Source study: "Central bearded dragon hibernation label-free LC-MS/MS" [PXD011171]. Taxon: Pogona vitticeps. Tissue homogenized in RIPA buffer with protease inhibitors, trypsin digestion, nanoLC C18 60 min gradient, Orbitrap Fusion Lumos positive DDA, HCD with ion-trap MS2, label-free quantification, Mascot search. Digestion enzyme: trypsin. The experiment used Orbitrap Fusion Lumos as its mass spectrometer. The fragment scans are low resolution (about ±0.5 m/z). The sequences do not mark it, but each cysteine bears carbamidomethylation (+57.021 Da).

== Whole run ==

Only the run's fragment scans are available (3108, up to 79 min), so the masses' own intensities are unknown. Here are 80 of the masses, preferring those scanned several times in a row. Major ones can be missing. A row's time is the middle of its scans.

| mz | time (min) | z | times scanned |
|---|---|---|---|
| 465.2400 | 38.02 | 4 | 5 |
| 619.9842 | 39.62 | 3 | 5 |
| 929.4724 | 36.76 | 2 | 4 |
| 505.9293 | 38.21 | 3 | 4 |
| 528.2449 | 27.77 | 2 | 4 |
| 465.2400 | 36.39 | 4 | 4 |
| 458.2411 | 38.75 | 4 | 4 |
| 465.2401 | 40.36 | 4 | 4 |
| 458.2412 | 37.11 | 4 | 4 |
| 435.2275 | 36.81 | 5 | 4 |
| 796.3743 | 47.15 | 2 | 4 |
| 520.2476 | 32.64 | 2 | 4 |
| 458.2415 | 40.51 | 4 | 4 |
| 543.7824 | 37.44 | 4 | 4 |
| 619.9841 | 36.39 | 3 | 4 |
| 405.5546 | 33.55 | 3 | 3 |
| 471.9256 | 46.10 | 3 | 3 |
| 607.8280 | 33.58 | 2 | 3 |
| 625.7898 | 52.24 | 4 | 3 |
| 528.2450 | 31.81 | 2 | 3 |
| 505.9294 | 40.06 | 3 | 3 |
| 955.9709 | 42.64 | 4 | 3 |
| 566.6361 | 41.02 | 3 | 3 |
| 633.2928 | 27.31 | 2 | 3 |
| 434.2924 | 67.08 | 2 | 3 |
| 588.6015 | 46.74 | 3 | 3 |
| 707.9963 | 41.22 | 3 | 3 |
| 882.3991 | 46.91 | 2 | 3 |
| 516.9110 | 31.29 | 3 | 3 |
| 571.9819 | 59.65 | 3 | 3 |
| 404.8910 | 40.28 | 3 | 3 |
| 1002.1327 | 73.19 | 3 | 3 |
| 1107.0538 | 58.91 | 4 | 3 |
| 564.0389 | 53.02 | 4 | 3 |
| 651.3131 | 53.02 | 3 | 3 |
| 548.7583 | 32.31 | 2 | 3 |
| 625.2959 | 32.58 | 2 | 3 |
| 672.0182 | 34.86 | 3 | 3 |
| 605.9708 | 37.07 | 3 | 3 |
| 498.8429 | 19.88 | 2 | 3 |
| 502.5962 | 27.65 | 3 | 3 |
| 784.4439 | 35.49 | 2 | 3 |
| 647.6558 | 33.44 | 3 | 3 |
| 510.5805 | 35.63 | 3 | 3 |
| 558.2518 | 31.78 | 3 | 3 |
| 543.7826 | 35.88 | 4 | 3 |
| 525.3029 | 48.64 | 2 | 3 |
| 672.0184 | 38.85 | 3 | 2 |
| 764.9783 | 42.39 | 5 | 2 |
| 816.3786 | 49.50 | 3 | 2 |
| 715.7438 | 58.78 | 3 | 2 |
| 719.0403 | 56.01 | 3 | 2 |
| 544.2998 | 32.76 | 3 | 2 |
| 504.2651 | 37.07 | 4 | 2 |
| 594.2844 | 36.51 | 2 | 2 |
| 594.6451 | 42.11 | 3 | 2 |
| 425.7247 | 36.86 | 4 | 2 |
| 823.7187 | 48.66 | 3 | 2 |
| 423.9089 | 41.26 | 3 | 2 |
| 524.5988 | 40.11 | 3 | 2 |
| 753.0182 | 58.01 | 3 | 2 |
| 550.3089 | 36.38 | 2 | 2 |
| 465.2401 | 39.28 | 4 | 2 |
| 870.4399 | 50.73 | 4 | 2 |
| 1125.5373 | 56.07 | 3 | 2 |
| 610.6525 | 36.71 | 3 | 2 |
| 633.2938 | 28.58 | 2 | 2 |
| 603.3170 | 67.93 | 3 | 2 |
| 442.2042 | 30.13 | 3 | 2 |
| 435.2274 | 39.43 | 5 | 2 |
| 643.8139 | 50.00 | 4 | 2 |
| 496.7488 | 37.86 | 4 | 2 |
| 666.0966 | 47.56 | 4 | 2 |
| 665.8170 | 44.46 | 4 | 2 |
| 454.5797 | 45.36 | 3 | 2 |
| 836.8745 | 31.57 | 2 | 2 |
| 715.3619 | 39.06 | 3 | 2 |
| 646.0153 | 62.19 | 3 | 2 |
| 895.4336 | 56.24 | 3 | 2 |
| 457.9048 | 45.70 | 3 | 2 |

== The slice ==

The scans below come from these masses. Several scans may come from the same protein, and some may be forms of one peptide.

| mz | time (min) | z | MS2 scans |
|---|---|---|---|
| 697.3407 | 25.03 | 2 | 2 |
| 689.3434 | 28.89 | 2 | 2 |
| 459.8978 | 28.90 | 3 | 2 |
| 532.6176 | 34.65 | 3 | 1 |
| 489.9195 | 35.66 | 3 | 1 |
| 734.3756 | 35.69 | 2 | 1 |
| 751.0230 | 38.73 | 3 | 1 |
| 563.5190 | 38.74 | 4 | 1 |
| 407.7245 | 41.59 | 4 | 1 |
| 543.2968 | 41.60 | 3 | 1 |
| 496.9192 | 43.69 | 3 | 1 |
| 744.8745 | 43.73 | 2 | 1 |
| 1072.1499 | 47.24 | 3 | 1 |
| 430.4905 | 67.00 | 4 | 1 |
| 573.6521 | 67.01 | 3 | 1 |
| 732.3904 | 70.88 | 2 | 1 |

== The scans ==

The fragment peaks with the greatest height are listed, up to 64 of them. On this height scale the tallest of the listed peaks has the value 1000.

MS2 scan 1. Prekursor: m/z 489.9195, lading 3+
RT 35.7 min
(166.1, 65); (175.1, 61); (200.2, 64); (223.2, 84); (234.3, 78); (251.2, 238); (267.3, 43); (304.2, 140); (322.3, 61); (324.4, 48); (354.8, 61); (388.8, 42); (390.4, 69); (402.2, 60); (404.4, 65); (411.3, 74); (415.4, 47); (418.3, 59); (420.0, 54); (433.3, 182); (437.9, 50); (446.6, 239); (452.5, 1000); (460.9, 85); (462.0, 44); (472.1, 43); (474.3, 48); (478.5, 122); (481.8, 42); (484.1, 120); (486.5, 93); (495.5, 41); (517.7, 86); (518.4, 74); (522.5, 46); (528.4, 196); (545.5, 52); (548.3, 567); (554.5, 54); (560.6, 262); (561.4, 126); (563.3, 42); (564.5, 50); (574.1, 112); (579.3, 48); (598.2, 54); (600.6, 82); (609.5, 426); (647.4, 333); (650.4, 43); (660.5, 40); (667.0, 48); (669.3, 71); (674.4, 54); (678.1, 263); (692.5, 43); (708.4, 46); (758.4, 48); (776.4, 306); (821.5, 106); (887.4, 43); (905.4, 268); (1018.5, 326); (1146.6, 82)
Peak labels:
y1 175.1
y2 304.2
y3 433.3
y4 548.3
y5 647.4
y6 776.4
y6^2+ 388.8
y7 905.4
y8 1018.5
y9 1146.6
y10^2+ 609.5
y11^2+ 678.1
b2 251.2
b3 322.3
b5 563.3
b6 692.5
b7 821.5
b7^2+ 411.3
b8^2+ 460.9
b9^2+ 518.4
y6-18 758.4
y7-18 887.4
b6-18 674.4
a2 223.2
y11-18^3+ or y11-17^3+ 446.6
y9^2+ or b10-18^2+ 574.1
prec-18^3+ 484.1
Possible identities:
- LHAKIEEVDEER, 99%
Protein: Troponin I, fast skeletal muscle (TNNI2, A0ABM5F8N1)

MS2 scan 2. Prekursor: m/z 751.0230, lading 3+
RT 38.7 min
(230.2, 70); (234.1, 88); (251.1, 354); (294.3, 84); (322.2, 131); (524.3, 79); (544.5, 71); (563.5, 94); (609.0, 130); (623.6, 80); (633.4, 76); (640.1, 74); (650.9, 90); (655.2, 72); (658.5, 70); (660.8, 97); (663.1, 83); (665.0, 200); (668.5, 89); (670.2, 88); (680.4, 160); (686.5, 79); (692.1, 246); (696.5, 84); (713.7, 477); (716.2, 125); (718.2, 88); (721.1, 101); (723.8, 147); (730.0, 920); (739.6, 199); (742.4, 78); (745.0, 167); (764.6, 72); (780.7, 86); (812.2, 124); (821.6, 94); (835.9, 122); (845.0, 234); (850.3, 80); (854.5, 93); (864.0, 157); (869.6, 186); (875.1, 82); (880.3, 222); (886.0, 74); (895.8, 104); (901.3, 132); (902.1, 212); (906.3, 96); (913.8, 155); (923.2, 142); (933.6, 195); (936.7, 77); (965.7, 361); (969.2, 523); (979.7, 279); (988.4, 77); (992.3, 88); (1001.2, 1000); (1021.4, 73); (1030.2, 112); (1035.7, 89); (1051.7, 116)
Relative to scan 1, this peptide measures about 783.31 Da heavier. Shared peaks include scan 1's b2, b3 and b5. Shifted by that mass, divided by the ion's charge: that scan's y6^2+ to 780.7 (y12^2+ here), y10^2+ to 1001.2 (y16^2+ here).
Peak labels:
y4 524.3
y8^2+ 544.5
y9^2+ 609.0
y12^2+ 780.7
y13^2+ 845.0
y14^2+ 901.3
y15^2+ 965.7
y16^2+ 1001.2
y17^3+ 713.7
b2 251.1
b3 322.2
b5 563.5
b9 1035.7
b16^2+ 979.7
y2 or a3 294.3
prec-18^3+ 745.0
Possible identities:
- LHAKIEEVDEERYDTEM(+15.99)K, 99%
Protein: Troponin I, fast skeletal muscle (TNNI2, A0ABM5F8N1)

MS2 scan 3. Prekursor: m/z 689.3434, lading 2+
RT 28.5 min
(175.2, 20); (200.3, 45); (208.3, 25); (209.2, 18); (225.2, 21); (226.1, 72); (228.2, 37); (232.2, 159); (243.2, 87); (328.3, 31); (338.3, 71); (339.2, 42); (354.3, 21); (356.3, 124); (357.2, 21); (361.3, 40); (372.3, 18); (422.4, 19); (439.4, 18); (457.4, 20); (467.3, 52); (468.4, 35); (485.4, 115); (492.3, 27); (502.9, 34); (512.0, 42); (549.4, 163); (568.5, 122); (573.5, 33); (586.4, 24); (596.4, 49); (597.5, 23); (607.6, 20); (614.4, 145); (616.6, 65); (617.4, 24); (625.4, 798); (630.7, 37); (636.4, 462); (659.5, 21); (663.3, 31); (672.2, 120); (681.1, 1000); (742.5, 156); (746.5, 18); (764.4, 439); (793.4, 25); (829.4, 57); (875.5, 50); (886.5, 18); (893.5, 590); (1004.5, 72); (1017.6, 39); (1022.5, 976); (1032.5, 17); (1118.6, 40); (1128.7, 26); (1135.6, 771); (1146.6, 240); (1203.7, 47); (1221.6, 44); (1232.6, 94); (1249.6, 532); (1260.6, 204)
Peak labels:
y1 175.2
y2 232.2
y3 361.3
y4 492.3
y5 549.4
y6 636.4
y7 764.4
y8 893.5
y9 1022.5
y9^2+ 512.0
y10 1135.6
y10^2+ 568.5
y11 1249.6
y11^2+ 625.4
b2 243.2
b3 356.3
b4 485.4
b5 614.4
b6 742.5
b7 829.4
b8 886.5
b9 1017.6
b10 1146.6
b11 1203.7
y7-18 746.5
y8-18 875.5
y9-18 1004.5
y11-17 1232.6
b2-18 225.2
b2-17 226.1
b3-18 338.3
b4-18 467.3
b5-18 596.4
b10-18 1128.7
a3 328.3
a5 586.4
b3 isotope 357.2
Possible identities:
- KNIEEKSGMEGR, 99%
Protein: Troponin I, fast skeletal muscle (TNNI2, A0ABM5F8N1)

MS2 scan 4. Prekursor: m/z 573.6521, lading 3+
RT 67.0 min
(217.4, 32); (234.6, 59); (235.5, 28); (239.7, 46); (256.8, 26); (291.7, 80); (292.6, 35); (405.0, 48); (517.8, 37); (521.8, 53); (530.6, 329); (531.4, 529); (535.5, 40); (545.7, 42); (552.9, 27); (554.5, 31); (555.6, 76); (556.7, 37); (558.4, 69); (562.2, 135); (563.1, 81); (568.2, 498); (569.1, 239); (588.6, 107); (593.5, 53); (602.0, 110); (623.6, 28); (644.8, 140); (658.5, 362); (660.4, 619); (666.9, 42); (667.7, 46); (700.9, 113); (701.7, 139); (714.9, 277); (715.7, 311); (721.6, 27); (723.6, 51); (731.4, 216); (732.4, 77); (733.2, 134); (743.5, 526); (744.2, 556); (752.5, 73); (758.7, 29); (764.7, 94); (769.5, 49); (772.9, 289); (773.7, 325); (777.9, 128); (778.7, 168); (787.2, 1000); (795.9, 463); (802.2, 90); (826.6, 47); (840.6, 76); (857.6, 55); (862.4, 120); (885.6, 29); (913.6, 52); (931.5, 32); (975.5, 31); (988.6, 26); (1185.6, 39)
Peak labels:
y6 588.6
y8 857.6
y9 988.6
y10^2+ 530.6
y12^2+ 623.6
y13^2+ 666.9
b6 660.4
b7 731.4
b8 862.4
b9 975.5
b11^2+ 602.0
b12^2+ 658.5
b13^2+ 714.9
b14^2+ 743.5
b15^2+ 787.2
b15-18^2+ 777.9
Possible identities:
- VRMSADAMLRALLGSK, 99%
Protein: Troponin I, fast skeletal muscle (TNNI2, A0ABM5F8N1)

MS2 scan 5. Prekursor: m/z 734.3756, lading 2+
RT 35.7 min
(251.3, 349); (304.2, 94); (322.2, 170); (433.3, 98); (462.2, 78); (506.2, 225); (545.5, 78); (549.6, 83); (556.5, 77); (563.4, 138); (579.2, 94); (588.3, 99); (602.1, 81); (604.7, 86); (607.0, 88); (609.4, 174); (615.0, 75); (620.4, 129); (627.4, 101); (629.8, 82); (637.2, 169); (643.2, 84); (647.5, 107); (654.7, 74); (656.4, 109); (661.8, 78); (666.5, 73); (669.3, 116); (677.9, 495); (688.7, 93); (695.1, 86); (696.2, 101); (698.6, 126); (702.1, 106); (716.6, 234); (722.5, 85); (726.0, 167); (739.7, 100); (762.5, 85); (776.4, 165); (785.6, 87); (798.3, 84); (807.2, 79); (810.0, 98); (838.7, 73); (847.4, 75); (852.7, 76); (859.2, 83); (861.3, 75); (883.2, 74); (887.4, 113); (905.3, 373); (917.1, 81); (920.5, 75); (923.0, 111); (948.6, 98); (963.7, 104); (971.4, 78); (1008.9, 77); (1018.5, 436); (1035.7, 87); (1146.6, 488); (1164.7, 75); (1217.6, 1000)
Same neutral mass as scan 1, in a different charge state and at about the same time. Shared peaks include scan 1's b5, y2, y6, y7, y8, y9, y10^2+ and y11^2+.
Peak labels:
y2 304.2
y6 776.4
y7 905.3
y8 1018.5
y9 1146.6
y10 1217.6
y10^2+ 609.4
y11^2+ 677.9
b2 251.3
b3 322.2
b5 563.4
b8 920.5
b9 1035.7
b10 1164.7
b5-18 545.5
y3 or b4-17 433.3
y5 or b11^2+ 647.5
Possible identities:
- LHAKIEEVDEER, 99%
Protein: Troponin I, fast skeletal muscle (TNNI2, A0ABM5F8N1)

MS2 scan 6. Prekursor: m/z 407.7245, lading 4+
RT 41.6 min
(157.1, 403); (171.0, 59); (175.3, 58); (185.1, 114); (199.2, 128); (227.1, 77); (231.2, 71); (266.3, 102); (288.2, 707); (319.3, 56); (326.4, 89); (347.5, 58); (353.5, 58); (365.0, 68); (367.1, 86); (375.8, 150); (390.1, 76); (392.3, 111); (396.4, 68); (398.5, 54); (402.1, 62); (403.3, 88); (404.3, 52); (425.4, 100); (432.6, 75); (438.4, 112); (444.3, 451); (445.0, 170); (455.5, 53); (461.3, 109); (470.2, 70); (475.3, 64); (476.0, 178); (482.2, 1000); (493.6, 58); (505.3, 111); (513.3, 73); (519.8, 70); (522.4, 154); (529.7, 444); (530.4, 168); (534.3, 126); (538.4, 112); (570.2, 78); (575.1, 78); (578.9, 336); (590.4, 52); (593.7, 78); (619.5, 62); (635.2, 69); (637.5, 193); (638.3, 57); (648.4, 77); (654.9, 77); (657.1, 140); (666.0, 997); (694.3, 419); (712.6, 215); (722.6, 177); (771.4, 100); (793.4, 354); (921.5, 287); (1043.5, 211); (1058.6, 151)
Peak labels:
y1 175.3
y2 288.2
y3 403.3
y4 534.3
y5 694.3
y6 793.4
y7 921.5
y7^2+ 461.3
y8 1058.6
y8^2+ 529.7
y10^2+ 637.5
y10^3+ 425.4
y11^2+ 666.0
y11^3+ 444.3
y12^2+ 722.6
y12^3+ 482.2
b2 185.1
y11-18^2+ 657.1
a2 or y1-18 157.1
Possible identities:
- ALLGSKHKVCMDLR, 99%
Protein: Troponin I, fast skeletal muscle (TNNI2, A0ABM5F8N1)

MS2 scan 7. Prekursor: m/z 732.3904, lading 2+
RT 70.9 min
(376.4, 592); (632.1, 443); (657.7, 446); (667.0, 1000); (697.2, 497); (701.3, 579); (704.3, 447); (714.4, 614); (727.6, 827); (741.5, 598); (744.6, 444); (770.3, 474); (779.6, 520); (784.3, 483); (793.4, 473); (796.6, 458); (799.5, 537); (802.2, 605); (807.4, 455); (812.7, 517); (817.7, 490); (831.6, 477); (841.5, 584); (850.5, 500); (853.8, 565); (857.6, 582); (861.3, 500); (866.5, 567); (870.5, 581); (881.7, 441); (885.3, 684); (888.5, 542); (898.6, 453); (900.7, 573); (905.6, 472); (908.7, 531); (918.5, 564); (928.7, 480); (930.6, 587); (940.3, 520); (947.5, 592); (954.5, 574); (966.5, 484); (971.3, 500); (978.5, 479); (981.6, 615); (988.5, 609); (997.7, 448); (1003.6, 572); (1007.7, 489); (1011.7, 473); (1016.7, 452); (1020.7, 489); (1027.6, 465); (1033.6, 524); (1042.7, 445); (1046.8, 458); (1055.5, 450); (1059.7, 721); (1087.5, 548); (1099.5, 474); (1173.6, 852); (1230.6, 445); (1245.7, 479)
Compared with scan 4, this peptide measures about 255.17 Da lighter. Shared peaks include scan 4's y8, y9 and y13^2+.
Peak labels:
y7 744.6
y8 857.6
y9 988.5
y10 1059.7
y12 1245.7
y13^2+ 667.0
b9 947.5
b11 1173.6
b12 1230.6
Possible identities:
- MSADAMLRALLGSK, 99%
Protein: Troponin I, fast skeletal muscle (TNNI2, A0ABM5F8N1)

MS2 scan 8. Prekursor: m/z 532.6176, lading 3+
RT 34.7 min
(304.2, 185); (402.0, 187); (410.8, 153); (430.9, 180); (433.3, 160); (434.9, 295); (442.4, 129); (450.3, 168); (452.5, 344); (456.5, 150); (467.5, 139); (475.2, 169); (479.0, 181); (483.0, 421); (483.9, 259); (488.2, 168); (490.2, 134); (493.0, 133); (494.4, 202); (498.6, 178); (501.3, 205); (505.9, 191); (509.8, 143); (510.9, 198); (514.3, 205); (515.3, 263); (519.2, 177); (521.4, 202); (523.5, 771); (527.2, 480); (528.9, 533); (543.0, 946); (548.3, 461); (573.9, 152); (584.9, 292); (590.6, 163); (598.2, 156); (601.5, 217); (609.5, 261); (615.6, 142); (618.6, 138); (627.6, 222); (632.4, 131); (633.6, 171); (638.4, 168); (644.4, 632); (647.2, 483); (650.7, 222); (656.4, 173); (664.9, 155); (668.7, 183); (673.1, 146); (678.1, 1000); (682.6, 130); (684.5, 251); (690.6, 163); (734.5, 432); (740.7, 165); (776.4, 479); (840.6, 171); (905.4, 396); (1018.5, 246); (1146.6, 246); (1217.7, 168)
Relative to scan 1, the neutral mass is about 128.09 Da heavier. Shared peaks include that scan's y4, y5, y6, y7, y8, y9, y10^2+ and y11^2+. Shifted by that mass: scan 1's b3 to 450.3 (b4 here).
Peak labels:
y2 304.2
y4 548.3
y5 647.2
y6 776.4
y7 905.4
y8 1018.5
y8^2+ 509.8
y9 1146.6
y10 1217.7
y10^2+ 609.5
y11^2+ 678.1
y11^3+ 452.5
y12^2+ 734.5
b4 450.3
b7^2+ 410.8
y3 or b4-17 433.3
Possible identities:
- KLHAKIEEVDEER, 99%
Protein: Troponin I, fast skeletal muscle (TNNI2, A0ABM5F8N1)

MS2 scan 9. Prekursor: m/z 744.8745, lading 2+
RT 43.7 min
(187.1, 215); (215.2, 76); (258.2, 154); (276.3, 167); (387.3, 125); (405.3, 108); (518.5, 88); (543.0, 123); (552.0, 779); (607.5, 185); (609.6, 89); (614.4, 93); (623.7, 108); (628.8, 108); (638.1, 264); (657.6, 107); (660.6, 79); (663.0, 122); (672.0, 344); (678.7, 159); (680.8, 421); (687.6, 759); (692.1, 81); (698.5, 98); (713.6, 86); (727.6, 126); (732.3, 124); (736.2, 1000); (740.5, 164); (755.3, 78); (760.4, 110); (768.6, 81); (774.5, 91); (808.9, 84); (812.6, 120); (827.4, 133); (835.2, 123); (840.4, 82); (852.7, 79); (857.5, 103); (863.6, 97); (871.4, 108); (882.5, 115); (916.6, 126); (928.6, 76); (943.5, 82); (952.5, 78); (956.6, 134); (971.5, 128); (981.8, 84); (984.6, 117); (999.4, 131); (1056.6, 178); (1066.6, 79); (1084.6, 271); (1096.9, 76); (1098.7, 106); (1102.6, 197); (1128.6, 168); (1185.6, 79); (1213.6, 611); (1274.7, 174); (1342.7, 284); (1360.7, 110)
Peak labels:
y2 276.3
y3 405.3
y6 760.4
y7 916.6
y8 1102.6
y8^2+ 552.0
y9^2+ 609.6
y10 1274.7
y10^2+ 638.1
y11^2+ 687.6
b2 215.2
b7 857.5
b8 971.5
b9 1084.6
b10 1213.6
b10^2+ 607.5
b11 1342.7
b11^2+ 672.0
y2-18 258.2
y5-18 614.4
b7-17 840.4
b9-18 1066.6
a2 187.1
a8 943.5
a9 1056.6
a10 1185.6
b4 or y3-18 387.3
b9^2+ or y8-18^2+ 543.0
prec-18^2+ 736.2
Possible identities:
- DVGDWRKNIEEK, 99%
Protein: Troponin I, fast skeletal muscle (TNNI2, A0ABM5F8N1)

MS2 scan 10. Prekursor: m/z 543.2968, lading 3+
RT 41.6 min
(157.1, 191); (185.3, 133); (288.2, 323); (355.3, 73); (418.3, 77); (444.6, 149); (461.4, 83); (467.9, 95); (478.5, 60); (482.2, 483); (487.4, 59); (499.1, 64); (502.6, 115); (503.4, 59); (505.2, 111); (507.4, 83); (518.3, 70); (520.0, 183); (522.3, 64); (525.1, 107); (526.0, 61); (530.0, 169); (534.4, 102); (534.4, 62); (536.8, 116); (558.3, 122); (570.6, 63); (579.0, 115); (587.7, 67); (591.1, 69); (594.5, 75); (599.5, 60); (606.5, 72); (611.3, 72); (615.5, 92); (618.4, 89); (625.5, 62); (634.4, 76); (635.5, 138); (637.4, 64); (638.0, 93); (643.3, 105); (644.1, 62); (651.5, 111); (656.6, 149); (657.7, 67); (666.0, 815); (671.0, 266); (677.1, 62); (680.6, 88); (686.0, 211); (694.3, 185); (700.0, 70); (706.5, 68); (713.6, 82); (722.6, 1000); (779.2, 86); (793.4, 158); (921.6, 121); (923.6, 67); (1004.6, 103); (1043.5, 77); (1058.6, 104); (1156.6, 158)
The same neutral mass as scan 6, at another charge and at about the same time. Recurring here: scan 6's y7^2+, y8, y8^2+, y10^2+, y11^2+, y11^3+, y12^2+ and y12^3+.
Peak labels:
y2 288.2
y4 534.4
y5 694.3
y6 793.4
y7 921.6
y7^2+ 461.4
y8 1058.6
y8^2+ 530.0
y10^2+ 637.4
y11^2+ 666.0
y11^3+ 444.6
y12^2+ 722.6
y12^3+ 482.2
y13^2+ 779.2
y13^3+ 520.0
b2 185.3
b4 355.3
b8^2+ 418.3
b9^2+ 467.9
b12^2+ 671.0
y12-18^2+ 713.6
y1-18 or a2 157.1
Possible identities:
- ALLGSKHKVCMDLR, 99%
Protein: Troponin I, fast skeletal muscle (TNNI2, A0ABM5F8N1)

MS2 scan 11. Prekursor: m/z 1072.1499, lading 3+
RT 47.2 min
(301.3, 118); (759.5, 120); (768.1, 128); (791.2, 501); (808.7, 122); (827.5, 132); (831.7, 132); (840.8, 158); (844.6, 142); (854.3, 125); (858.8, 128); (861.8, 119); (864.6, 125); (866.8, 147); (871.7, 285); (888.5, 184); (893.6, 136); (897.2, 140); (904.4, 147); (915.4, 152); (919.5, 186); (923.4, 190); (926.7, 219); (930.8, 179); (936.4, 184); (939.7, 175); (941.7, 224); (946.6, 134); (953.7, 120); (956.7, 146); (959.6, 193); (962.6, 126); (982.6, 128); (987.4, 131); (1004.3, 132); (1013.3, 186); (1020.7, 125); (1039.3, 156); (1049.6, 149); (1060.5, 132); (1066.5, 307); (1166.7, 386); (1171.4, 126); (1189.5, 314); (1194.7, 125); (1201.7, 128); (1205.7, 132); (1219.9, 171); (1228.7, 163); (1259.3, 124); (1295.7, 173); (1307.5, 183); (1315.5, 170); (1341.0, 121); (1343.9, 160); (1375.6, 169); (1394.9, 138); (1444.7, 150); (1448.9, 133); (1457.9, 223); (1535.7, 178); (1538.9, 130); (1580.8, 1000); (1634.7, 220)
Peak labels:
y7 827.5
y10 1166.7
y11 1295.7
y14 1580.8
y14^2+ 791.2
y15^2+ 840.8
y21^2+ 1228.7
y25^2+ 1457.9
b2 301.3
b7 888.5
b8 959.6
b10 1189.5
b11 1375.6
b12 1535.7
b13 1634.7
b20^2+ 1194.7
b10-18 1171.4
b6 or b12-18^2+ 759.5
prec-18^3+ 1066.5
Possible identities:
- HYQTTQEADDWCVPSTEPKNTSTYRVT, 99%
Protein: Protein-serine/threonine kinase (PDK2, A0A6J0TU42)

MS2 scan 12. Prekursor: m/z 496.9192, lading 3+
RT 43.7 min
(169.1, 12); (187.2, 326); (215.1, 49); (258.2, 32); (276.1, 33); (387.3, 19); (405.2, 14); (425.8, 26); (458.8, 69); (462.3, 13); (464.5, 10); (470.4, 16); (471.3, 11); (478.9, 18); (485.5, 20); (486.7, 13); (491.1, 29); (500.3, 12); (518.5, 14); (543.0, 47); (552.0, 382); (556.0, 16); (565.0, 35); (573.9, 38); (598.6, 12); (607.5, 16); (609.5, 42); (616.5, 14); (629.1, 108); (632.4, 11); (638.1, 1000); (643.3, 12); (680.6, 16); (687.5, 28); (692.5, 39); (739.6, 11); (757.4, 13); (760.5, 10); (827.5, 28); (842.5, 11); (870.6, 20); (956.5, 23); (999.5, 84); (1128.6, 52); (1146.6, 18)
Same neutral mass as scan 9, in a different charge state and at about the same time. Shared peaks include scan 9's b2, y2, y8^2+, y9^2+, y10^2+ and y11^2+.
Peak labels:
y2 276.1
y8^2+ 552.0
y9^2+ 609.5
y10^2+ 638.1
y10^3+ 425.8
y11^2+ 687.5
b2 215.1
y2-18 258.2
y10-18^2+ 629.1
a2 187.2
prec-18^3+ 491.1
Possible identities:
- DVGDWRKNIEEK, 99%
Protein: Troponin I, fast skeletal muscle (TNNI2, A0ABM5F8N1)

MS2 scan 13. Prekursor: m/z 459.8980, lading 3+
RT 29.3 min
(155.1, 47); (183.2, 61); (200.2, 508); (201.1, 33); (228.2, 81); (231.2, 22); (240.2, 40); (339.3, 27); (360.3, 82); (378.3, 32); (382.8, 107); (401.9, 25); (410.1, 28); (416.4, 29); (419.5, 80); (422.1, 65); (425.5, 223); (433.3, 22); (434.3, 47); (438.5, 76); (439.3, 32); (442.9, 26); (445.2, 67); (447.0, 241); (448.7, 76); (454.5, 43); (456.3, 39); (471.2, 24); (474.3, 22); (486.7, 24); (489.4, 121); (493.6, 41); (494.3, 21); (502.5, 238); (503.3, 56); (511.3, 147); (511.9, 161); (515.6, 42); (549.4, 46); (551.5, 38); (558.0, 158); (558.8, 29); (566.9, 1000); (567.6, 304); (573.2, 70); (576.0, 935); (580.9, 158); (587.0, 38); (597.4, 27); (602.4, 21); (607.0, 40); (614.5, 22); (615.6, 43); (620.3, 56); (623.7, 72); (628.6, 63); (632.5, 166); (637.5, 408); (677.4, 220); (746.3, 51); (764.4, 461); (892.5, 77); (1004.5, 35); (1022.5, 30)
Peak labels:
y3 360.3
y4 489.4
y5 620.3
y6 677.4
y7 764.4
y7^2+ 382.8
y8 892.5
y8^2+ 447.0
y9^2+ 511.3
y10^2+ 576.0
y11^2+ 632.5
b2 228.2
b5 614.5
y5-18 602.4
y9-18^2+ 502.5
y10-18^2+ 566.9
a2 200.2
Possible identities:
- NIEEKSGMEGRK, 99%
Protein: Troponin I, fast skeletal muscle (TNNI2, A0ABM5F8N1)

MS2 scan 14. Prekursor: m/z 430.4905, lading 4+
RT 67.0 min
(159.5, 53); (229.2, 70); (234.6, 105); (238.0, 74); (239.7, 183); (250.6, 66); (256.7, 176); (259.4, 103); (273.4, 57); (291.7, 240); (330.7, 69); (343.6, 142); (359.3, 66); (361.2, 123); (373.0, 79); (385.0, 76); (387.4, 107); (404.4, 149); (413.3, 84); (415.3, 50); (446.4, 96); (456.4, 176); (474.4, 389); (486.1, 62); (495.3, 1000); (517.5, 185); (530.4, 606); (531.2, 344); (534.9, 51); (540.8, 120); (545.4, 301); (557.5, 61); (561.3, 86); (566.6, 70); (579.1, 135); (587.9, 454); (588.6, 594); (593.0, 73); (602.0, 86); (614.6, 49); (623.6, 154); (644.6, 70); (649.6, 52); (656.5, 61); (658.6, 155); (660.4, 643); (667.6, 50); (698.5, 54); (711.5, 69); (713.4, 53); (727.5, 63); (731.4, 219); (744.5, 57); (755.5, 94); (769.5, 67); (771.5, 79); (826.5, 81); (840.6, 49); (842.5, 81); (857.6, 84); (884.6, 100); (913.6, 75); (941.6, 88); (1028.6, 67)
Same neutral mass as scan 4, in a different charge state and at about the same time. Recurring here: scan 4's b6, b7, b11^2+, y6, y8, y10^2+ and y12^2+.
Peak labels:
y4 404.4
y5 517.5
y5^2+ 259.4
y6 588.6
y7 744.5
y7^2+ 373.0
y8 857.6
y10^2+ 530.4
y11^2+ 587.9
y12^2+ 623.6
y15^3+ 540.8
b4 474.4
b5 545.4
b6 660.4
b7 731.4
b10^2+ 566.6
b11^2+ 602.0
y7-17 727.5
y11-18^2+ 579.1
b4-18 456.4
b7-18 713.4
a3 359.3
a4 446.4
b3 or y4-17 387.4
Possible identities:
- VRMSADAMLRALLGSK, 99%
Protein: Troponin I, fast skeletal muscle (TNNI2, A0ABM5F8N1)

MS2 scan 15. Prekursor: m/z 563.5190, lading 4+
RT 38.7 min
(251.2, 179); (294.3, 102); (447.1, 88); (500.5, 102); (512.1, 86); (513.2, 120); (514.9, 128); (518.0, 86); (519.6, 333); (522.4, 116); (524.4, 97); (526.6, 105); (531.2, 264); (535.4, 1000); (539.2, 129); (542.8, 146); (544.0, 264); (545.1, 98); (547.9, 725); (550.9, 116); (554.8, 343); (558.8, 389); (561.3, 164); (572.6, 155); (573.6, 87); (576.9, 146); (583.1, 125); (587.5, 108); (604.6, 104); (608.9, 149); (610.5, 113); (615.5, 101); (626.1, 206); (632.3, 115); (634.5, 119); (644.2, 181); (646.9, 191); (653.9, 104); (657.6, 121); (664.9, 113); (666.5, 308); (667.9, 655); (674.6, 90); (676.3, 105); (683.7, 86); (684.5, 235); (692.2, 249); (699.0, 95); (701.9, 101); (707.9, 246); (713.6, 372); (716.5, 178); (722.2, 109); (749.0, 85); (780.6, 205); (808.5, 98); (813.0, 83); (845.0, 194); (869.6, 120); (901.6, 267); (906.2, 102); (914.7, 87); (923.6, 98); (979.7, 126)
The same neutral mass as scan 2, in a different charge state and at about the same time. The peaks in common include scan 2's b2, b16^2+, y4, y9^2+, y12^2+, y13^2+, y14^2+ and y17^3+.
Peak labels:
y4 524.4
y9^2+ 608.9
y10^2+ 666.5
y12^2+ 780.6
y13^2+ 845.0
y14^2+ 901.6
y16^3+ 667.9
y17^3+ 713.6
b2 251.2
b10^2+ 583.1
b16^2+ 979.7
y2 or a3 294.3
Possible identities:
- LHAKIEEVDEERYDTEM(+15.99)K, 99%
Protein: Troponin I, fast skeletal muscle (TNNI2, A0ABM5F8N1)

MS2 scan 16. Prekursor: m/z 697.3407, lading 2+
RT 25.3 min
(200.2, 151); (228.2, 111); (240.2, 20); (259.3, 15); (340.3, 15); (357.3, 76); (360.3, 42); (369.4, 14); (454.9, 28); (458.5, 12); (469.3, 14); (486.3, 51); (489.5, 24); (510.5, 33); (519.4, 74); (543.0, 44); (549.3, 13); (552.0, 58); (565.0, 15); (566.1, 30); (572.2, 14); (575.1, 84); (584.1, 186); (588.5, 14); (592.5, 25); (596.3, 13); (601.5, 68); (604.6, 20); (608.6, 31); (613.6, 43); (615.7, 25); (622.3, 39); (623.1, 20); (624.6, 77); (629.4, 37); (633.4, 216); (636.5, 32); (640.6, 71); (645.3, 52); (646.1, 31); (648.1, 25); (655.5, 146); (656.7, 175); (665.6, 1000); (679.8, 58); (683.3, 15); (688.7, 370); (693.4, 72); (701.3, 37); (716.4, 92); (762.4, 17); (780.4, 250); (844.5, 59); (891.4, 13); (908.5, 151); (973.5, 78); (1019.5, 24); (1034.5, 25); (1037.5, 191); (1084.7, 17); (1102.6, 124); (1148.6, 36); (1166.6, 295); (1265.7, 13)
Against scan 13, the neutral mass is about 15.99 Da heavier. Recurring here: scan 13's b2, y3 and y4. Moved by the same mass, divided by the ion's charge: scan 13's y5 to 636.5, y6 to 693.4, y7 to 780.4, y8 to 908.5, y8^2+ to 454.9.
Peak labels:
y3 360.3
y4 489.5
y5 636.5
y6 693.4
y7 780.4
y8 908.5
y8^2+ 454.9
y9 1037.5
y9^2+ 519.4
y10 1166.6
y10^2+ 584.1
y11^2+ 640.6
b2 228.2
b3 357.3
b4 486.3
b6 701.3
b9 1034.5
y7-18 762.4
y9-18 1019.5
y10-18 1148.6
y10-18^2+ 575.1
b3-17 340.3
b4-17 469.3
a2 200.2
prec-18^2+ 688.7
Possible identities:
- NIEEKSGM(+15.99)EGRK, 99%
Protein: Troponin I, fast skeletal muscle (TNNI2, A0ABM5F8N1)

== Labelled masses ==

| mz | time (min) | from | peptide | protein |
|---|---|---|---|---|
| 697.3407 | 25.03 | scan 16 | NIEEKSGM(+15.99)EGRK | TNNI2 |
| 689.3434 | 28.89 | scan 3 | KNIEEKSGMEGR | TNNI2 |
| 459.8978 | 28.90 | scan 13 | NIEEKSGMEGRK | TNNI2 |
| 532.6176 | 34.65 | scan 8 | KLHAKIEEVDEER | TNNI2 |
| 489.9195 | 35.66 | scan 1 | LHAKIEEVDEER | TNNI2 |
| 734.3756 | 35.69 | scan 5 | LHAKIEEVDEER | TNNI2 |
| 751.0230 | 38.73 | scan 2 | LHAKIEEVDEERYDTEM(+15.99)K | TNNI2 |
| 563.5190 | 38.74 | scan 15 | LHAKIEEVDEERYDTEM(+15.99)K | TNNI2 |
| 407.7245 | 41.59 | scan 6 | ALLGSKHKVCMDLR | TNNI2 |
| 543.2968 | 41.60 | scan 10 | ALLGSKHKVCMDLR | TNNI2 |
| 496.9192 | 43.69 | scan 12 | DVGDWRKNIEEK | TNNI2 |
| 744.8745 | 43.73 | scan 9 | DVGDWRKNIEEK | TNNI2 |
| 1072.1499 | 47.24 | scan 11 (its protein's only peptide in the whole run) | HYQTTQEADDWCVPSTEPKNTSTYRVT | PDK2 (rests on one peptide) |
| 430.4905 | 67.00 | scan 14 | VRMSADAMLRALLGSK | TNNI2 |
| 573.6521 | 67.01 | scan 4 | VRMSADAMLRALLGSK | TNNI2 |
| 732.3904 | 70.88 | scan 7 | MSADAMLRALLGSK | TNNI2 |

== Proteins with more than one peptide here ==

- Scans 1, 2, 3, 4, 5, 6, 7, 8, 9, 10, 12, 13, 14, 15 and 16: 9 peptides of Troponin I, fast skeletal muscle (TNNI2, A0ABM5F8N1). These scans cover residues 89-107, 137-160 and 179-197 of its 206 residues.